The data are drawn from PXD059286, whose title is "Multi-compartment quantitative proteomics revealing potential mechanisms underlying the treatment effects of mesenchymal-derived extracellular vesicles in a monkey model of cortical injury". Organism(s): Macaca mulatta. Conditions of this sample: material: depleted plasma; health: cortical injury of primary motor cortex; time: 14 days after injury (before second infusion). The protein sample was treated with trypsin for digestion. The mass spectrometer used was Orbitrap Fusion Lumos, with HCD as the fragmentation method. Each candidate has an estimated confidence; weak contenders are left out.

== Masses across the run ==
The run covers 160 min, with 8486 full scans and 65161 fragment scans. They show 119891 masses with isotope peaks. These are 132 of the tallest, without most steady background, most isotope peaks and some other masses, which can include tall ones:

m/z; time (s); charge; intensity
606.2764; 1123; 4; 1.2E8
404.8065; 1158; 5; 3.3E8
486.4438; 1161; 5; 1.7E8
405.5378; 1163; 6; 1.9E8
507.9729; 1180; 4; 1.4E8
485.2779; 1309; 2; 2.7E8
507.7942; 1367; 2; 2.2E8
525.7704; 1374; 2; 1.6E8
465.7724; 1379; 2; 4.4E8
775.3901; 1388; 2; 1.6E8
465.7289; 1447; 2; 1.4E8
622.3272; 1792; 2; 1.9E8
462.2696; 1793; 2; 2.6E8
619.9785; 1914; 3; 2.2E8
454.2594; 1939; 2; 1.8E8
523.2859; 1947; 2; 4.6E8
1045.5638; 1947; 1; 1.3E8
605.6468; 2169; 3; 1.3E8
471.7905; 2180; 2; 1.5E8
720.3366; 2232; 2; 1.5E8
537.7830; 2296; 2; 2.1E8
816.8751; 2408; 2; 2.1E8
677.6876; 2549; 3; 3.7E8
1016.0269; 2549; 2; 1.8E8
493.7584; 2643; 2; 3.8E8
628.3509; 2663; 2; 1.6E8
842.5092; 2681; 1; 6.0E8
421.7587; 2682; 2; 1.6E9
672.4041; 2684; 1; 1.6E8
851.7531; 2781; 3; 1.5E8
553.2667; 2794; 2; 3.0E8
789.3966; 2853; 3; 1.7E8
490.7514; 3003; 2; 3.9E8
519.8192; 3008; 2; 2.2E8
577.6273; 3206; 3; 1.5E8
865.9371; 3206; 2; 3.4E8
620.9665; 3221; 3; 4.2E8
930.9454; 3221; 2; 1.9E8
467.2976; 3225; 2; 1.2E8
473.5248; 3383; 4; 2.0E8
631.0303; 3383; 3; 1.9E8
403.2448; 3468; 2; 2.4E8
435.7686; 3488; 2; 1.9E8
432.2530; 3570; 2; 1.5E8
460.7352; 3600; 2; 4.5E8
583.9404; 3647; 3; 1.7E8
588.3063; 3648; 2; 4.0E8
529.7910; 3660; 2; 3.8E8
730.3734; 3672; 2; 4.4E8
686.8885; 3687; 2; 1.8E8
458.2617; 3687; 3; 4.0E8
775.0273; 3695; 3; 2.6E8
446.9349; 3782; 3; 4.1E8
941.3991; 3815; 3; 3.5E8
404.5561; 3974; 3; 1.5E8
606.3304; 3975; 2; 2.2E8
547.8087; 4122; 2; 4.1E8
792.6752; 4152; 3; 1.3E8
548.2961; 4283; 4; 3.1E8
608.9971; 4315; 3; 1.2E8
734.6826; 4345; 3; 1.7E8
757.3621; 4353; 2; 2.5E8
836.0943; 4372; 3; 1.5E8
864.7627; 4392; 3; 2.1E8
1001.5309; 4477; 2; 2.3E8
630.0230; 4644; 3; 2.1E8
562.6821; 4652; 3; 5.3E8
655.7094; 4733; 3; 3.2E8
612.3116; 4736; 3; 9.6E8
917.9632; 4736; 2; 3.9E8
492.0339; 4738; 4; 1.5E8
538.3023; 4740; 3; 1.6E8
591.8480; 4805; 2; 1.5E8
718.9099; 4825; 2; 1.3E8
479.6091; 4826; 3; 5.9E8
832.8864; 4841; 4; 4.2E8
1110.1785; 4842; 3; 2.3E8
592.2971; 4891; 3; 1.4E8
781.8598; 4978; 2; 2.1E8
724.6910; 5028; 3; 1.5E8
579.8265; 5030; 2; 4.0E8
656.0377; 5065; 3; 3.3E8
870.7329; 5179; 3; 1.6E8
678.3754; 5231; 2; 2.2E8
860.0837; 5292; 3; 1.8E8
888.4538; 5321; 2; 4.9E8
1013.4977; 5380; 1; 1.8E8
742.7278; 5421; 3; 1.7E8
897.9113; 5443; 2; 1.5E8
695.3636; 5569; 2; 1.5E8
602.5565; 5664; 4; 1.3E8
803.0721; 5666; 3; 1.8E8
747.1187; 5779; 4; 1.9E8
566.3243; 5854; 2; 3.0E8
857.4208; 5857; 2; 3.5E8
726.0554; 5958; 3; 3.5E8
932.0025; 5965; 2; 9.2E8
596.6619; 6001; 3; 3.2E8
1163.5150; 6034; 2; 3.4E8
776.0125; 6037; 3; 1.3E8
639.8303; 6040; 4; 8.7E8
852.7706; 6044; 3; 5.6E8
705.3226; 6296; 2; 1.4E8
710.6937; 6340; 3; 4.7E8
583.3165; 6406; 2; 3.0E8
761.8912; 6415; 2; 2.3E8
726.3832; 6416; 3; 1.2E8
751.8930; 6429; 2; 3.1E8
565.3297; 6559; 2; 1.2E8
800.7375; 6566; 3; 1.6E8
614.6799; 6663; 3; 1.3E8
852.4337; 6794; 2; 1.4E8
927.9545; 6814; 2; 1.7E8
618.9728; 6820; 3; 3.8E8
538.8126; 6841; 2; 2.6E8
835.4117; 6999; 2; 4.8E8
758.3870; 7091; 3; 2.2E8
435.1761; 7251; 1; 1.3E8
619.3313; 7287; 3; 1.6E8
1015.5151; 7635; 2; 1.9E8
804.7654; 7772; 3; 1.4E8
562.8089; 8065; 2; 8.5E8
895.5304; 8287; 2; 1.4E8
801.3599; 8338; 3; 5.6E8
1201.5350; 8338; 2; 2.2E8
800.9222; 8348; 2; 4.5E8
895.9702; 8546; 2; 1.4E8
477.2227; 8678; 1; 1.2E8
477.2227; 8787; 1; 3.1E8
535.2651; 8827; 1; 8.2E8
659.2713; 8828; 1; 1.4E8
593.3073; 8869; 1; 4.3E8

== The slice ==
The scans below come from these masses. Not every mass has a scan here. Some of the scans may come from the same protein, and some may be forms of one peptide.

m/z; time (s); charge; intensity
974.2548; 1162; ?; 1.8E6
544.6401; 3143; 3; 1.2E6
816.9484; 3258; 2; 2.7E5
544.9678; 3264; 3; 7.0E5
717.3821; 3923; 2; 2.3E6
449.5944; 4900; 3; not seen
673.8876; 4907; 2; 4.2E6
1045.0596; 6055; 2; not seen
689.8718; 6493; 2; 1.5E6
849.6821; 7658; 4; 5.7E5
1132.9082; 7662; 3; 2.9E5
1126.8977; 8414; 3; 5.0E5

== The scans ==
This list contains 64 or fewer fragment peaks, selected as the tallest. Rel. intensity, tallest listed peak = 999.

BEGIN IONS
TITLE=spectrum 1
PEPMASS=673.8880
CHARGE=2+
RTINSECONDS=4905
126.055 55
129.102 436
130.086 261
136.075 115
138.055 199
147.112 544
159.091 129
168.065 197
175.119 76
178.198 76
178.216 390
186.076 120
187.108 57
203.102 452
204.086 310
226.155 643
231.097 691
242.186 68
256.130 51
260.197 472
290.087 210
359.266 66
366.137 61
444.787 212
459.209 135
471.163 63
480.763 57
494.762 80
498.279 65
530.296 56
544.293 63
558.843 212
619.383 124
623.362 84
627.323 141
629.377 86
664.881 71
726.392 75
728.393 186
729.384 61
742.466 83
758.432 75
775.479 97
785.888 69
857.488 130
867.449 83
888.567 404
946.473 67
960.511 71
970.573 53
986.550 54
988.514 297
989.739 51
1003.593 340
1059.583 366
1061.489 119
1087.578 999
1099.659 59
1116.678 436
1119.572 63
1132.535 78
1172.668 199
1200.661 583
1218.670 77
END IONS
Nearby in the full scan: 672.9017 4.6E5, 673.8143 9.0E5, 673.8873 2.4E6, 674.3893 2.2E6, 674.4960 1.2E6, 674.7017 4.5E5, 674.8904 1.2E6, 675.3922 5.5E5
Proposed sequence: TELDLRPYVLK
Probability correct: 0.99
Alternative assignments: none
Labelled peaks: y1-H2O 129.102, y1-NH3 130.086, imm. Y 136.075, y1 147.112, a2 203.102, b2 231.097, y2-H2O 242.186, y2 260.197, y3 359.266, y7^2 444.787, b4 459.209, b8^2 494.762, b9^2 544.293, y9^2 558.843, y5 619.383, y10^2 623.362, parent-H2O^2 664.881, b6 728.393, y6 775.479, y7 888.567, a8 960.511, b8 988.514, y8 1003.593, a9 1059.583, b9 1087.578, y9-NH3 1099.659, y9 1116.678, a10 1172.668, b10 1200.661

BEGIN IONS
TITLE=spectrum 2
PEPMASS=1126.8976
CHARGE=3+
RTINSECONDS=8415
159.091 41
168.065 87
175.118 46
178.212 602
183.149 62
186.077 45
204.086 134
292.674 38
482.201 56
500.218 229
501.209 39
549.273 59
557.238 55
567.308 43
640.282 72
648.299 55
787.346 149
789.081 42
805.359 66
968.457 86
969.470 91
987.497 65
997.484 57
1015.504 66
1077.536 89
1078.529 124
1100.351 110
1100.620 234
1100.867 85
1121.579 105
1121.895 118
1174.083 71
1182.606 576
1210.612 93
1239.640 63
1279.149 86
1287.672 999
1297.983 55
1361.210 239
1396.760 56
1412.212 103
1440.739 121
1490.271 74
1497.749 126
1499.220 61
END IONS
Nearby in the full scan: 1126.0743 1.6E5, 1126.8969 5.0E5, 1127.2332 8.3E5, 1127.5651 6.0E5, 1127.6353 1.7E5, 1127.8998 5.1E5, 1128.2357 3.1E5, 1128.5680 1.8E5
Proposed sequence: C(+39.99)LKDGTFPLPIGQSVTVTRDLEGTYLC(+57.02)QAR
Probability correct: 0.35
Alternative assignments: none
Labelled peaks: y1 175.118, b4-H2O 482.201, b4 500.218, b5 557.238, b6-H2O 640.282, b7-H2O 787.346, b7 805.359, y8 968.457, a9 987.497, b9-H2O 997.484, b9 1015.504, y19^2 1077.536, y21-NH3^2 1174.083, y21^2 1182.606, y10 1210.612, y23-NH3^2 1279.149, y23^2 1287.672, y24^2 1361.210, b14 1497.749

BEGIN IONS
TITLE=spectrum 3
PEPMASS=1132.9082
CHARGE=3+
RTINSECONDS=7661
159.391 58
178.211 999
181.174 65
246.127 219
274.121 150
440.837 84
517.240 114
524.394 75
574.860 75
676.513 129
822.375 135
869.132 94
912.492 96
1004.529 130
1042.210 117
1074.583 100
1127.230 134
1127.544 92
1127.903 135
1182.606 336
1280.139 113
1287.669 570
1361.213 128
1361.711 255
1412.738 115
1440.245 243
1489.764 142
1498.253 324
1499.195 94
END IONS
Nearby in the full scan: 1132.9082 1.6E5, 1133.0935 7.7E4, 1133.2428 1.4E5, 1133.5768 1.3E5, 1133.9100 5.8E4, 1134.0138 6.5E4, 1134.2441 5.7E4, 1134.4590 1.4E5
Proposed sequence: C(+57.02)LKDGTFPLPIGQSVTVTRDLEGTYLC(+57.02)QAR picked at isotope +1
Probability correct: 0.60
Alternative assignments: none
Labelled peaks: a2 246.127, b2 274.121, b4 517.240, b7 822.375, y21^2 1182.606, y23^2 1287.669, y24^2 1361.213, y24^2 M+1 1361.711, y26^2 1440.245

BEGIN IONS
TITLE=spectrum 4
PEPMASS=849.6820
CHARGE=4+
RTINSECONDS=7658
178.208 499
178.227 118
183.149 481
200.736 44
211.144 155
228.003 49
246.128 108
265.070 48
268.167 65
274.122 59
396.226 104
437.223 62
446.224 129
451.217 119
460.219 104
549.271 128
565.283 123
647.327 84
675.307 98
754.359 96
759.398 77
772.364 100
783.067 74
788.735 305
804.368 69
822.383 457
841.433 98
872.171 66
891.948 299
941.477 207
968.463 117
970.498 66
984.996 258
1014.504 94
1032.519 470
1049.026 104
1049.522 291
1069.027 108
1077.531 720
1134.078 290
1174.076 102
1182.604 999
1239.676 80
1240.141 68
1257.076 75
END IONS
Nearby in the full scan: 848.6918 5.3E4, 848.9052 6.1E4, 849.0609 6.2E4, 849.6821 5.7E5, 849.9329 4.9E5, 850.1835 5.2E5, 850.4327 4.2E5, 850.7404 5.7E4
Proposed sequence: C(+57.02)LKDGTFPLPIGQSVTVTRDLEGTYLC(+57.02)QAR
Probability correct: 0.90
Alternative assignments: none
Labelled peaks: internal-PL-CO 183.149, internal-PL 211.144, a2 246.128, internal-PIG 268.167, b2 274.122, internal-PIGQ 396.226, b8-H2O^2 451.217, b8^2 460.219, b10^2 565.283, y5 647.327, b6 675.307, y21^3 788.735, b7-H2O 804.368, b7 822.383, y14^2 841.433, y15^2 891.948, y16^2 941.477, y8 968.463, y17^2 984.996, b9-H2O 1014.504, b9 1032.519, y18^2 1049.026, y19-NH3^2 1069.027, y19^2 1077.531, y20^2 1134.078, y21-NH3^2 1174.076, y21^2 1182.604

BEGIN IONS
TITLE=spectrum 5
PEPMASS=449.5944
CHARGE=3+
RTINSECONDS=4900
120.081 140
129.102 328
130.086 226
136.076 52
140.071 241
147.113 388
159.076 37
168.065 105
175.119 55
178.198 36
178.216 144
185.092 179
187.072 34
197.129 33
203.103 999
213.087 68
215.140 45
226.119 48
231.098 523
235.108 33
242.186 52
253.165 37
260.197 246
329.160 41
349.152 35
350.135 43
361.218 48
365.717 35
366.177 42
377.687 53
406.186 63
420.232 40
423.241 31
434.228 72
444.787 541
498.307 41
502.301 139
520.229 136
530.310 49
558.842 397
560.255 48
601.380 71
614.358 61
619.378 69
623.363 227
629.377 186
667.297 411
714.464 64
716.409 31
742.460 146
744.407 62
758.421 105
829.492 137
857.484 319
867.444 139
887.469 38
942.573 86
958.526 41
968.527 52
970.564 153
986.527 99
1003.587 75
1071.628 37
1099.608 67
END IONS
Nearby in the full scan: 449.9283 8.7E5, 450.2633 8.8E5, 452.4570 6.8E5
Same neutral mass as scan 1, at another charge and at about the same time. Recurring here: that scan's b2, y1, y2, y5, y7^2, y8, y9^2 and y10^2.
Proposed sequence: TELDLRPYVLK
Probability correct: 0.99
Alternative assignments: none
Labelled peaks: y1-H2O 129.102, y1-NH3 130.086, imm. Y 136.076, y1 147.113, a2 203.103, b2-H2O 213.087, b2 231.098, y2-H2O 242.186, y2 260.197, y7^2 444.787, internal-LDLR 498.307, y8^2 502.301, internal-LRPY 530.310, y9^2 558.842, y10-H2O^2 614.358, y5 619.378, y10^2 623.363, y8 1003.587

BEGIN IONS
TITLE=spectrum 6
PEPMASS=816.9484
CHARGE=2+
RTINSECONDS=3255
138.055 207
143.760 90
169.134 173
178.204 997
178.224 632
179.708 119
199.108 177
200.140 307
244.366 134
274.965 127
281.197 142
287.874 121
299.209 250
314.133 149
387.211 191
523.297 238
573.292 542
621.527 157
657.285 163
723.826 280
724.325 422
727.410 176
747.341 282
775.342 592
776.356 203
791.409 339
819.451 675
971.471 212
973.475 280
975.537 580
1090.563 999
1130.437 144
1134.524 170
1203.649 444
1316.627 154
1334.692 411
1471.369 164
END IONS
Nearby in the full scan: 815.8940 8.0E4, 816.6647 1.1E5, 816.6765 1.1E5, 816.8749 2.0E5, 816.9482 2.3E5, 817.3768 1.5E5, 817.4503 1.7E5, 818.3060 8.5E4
Proposed sequence: AKVMLN(+0.98)GVPAQPPGPR
Probability correct: 0.90
Alternative assignments: none
Labelled peaks: b2 200.140, b3-H2O 281.197, b3 299.209, y5 523.297, y8 819.451, y10 975.537, y11 1090.563, y12 1203.649, y13 1334.692

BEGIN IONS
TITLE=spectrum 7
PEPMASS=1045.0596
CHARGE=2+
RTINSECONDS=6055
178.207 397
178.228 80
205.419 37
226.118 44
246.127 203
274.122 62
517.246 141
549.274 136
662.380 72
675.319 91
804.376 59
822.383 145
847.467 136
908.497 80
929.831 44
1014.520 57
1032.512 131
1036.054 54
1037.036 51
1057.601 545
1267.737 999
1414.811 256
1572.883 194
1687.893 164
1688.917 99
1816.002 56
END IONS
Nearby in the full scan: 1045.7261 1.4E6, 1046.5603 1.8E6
Against scan 4, this peptide measures about 1306.59 Da lighter. The peaks in common include scan 4's b2, b6, b7 and b9.
Proposed sequence: C(+57.02)LKDGTFPLPIGQSVTVTR
Probability correct: 0.90
Alternative assignments: none
Labelled peaks: a2 246.127, b2 274.122, b4 517.246, y6 662.380, b6 675.319, b7-H2O 804.376, b7 822.383, y8 847.467, y17^2 908.497, b9-H2O 1014.520, b9 1032.512, parent-H2O^2 1036.054, y10 1057.601, y12 1267.737, y13 1414.811, y15 1572.883, y16 1687.893, y17 1816.002

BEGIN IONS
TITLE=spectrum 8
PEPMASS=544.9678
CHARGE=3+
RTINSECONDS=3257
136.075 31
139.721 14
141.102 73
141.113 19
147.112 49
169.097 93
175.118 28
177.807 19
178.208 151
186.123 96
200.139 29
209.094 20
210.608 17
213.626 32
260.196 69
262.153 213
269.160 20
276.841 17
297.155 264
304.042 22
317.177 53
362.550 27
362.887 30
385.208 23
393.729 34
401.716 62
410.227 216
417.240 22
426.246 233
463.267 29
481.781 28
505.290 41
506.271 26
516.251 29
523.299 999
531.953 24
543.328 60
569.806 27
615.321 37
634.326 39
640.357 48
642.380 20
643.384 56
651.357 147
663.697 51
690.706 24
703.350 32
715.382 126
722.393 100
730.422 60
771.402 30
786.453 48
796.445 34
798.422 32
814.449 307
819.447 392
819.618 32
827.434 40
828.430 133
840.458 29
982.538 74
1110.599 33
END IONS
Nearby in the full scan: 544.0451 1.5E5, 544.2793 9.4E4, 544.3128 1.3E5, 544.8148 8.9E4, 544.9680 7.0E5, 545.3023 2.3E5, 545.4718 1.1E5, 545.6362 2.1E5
The same neutral mass as scan 6, at another charge and at about the same time. The peaks in common include that scan's b2, y5 and y8.
Proposed sequence: AKVMLN(+0.98)GVPAQPPGPR
Probability correct: 0.95
Alternative assignments: none
Labelled peaks: b3-H2O^2 141.102, internal-PA 169.097, y1 175.118, b2 200.139, y4^2 213.626, y5^2 262.153, internal-PAQ 297.155, internal-LN(+0.98)GV 385.208, y8-NH3^2 401.716, y8^2 410.227, y4 426.246, y5-NH3 506.271, y5 523.299, b5 543.328, y6-NH3 634.326, y6 651.357, b7 715.382, y7 722.393, a8 786.453, b8-H2O 796.445, b8 814.449, y8 819.447, b10 982.538, b11 1110.599

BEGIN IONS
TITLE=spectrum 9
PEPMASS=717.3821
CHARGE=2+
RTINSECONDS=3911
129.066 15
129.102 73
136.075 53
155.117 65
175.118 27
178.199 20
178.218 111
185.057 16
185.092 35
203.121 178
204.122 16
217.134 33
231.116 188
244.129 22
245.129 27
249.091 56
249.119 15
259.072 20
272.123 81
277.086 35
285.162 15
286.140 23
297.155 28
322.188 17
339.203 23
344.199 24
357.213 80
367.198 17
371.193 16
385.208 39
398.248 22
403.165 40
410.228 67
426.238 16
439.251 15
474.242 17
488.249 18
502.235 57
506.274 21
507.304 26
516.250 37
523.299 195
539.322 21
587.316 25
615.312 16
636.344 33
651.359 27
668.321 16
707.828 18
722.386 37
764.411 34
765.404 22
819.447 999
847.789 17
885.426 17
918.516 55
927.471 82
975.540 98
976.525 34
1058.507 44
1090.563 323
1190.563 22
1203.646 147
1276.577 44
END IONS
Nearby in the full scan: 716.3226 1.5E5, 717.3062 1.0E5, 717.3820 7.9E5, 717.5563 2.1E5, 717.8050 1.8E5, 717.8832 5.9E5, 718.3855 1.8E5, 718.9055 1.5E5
Compared with scan 8, this peptide measures about 199.13 Da lighter. The peaks in common include that scan's y1, y4, y5, y6, y7, y8 and y8^2. Moved by the same mass: that scan's b5 to 344.199 (b3 here), b7 to 516.250 (b5 here), b8 to 615.312 (b6 here).
Proposed sequence: VMLN(+0.98)GVPAQPPGPR
Probability correct: 0.99
Alternative assignments: none
Labelled peaks: y1 175.118, a2 203.121, a2 M+1 204.122, b2 231.116, internal-N(+0.98)GV 272.123, internal-LN(+0.98)G 286.140, internal-PAQ 297.155, b3 344.199, internal-LN(+0.98)GV 385.208, y8^2 410.228, y4 426.238, y5-NH3 506.274, b5 516.250, y5 523.299, b6 615.312, y6 651.359, y7 722.386, b8-H2O 765.404, y8 819.447, y9 918.516, y10 975.540, y11 1090.563, y12 1203.646

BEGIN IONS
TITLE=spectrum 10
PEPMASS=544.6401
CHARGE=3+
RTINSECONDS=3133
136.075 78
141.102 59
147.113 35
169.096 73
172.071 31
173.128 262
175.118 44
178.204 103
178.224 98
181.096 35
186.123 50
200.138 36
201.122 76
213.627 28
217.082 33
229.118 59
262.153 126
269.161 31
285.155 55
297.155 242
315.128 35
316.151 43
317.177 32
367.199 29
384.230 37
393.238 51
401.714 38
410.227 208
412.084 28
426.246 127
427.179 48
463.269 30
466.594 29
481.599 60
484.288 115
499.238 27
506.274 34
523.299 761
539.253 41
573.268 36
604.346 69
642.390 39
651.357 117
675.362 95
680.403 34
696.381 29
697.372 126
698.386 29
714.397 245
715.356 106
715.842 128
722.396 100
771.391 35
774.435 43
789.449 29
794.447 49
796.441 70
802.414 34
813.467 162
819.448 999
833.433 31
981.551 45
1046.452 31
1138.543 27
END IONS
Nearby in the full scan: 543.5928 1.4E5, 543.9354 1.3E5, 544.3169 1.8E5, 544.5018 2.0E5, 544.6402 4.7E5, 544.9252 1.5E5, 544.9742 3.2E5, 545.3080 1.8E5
Against scan 8, the neutral mass is about 0.98 Da lighter. Recurring here: scan 8's y4, y4^2, y5, y5^2, y6, y7, y8 and y8^2. Shifted by that mass: scan 8's b7 to 714.397, b8 to 813.467, b10 to 981.551.
Proposed sequence: AKVMLNGVPAQPPGPR
Probability correct: 0.99
Alternative assignments: none
Labelled peaks: b3-H2O^2 141.102, internal-PA 169.096, internal-NG 172.071, y1 175.118, b2 200.138, y4^2 213.627, y5^2 262.153, internal-LNG 285.155, internal-PAQ 297.155, y8-NH3^2 401.714, y8^2 410.227, y4 426.246, y5-NH3 506.274, y5 523.299, y6 651.357, b7-H2O 696.381, b7-NH3 697.372, b7 714.397, y7 722.396, b8-NH3 796.441, y8-NH3 802.414, b8 813.467, y8 819.448, b10 981.551

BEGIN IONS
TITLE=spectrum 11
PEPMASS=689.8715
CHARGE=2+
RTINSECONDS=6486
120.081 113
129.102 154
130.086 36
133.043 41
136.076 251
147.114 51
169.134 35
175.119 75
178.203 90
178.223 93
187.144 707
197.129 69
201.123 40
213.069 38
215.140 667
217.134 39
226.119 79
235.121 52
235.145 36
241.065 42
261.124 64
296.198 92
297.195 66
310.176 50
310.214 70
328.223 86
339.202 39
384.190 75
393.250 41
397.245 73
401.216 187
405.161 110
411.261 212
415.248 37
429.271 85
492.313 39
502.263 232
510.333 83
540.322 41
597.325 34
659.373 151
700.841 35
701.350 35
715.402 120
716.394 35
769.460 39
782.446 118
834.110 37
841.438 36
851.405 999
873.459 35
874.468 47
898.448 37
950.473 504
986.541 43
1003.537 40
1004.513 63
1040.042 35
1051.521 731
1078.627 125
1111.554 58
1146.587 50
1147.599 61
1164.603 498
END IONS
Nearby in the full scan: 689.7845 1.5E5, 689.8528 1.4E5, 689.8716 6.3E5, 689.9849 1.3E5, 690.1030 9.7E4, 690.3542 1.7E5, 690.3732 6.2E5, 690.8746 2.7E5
Proposed sequence: TLLTVYWTPER
Probability correct: 0.99
Alternative assignments: none
Labelled peaks: imm. Y 136.076, y1 175.119, a2 187.144, b2-H2O 197.129, internal-TV 201.123, b2 215.140, b3-H2O 310.214, b3 328.223, y3-NH3 384.190, y3 401.216, b4-H2O 411.261, b4 429.271, y4 502.263, b5-H2O 510.333, y6 851.405, y7 950.473, y8 1051.521, y9-H2O 1146.587, y9-H2O M+1 1147.599, y9 1164.603

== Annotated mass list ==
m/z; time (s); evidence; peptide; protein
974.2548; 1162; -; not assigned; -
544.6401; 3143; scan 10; AKVMLNGVPAQPPGPR; ICAM1
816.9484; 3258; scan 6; AKVMLN(+0.98)GVPAQPPGPR; ICAM1
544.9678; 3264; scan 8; AKVMLN(+0.98)GVPAQPPGPR; ICAM1
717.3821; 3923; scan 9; VMLN(+0.98)GVPAQPPGPR; ICAM1
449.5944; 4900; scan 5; TELDLRPYVLK; ICAM1
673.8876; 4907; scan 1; TELDLRPYVLK; ICAM1
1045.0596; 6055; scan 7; C(+57.02)LKDGTFPLPIGQSVTVTR; ICAM1
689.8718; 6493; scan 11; TLLTVYWTPER; ICAM1
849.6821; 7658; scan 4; C(+57.02)LKDGTFPLPIGQSVTVTRDLEGTYLC(+57.02)QAR; ICAM1
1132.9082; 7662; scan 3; C(+57.02)LKDGTFPLPIGQSVTVTRDLEGTYLC(+57.02)QAR picked at isotope +1 (uncertain); ICAM1, if the peptide is right
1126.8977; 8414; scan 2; C(+39.99)LKDGTFPLPIGQSVTVTRDLEGTYLC(+57.02)QAR (only a guess); ICAM1, if the peptide is right

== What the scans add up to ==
- Scans 1, 4, 5, 6, 7, 8, 9, 10 and 11: 6 peptides of Intercellular adhesion molecule 1 (ICAM1, Q5NKV6). These scans cover residues 105-115, 188-198, 338-353 and 431-460 of its 532 residues. Scans 2 and 3 may belong here too.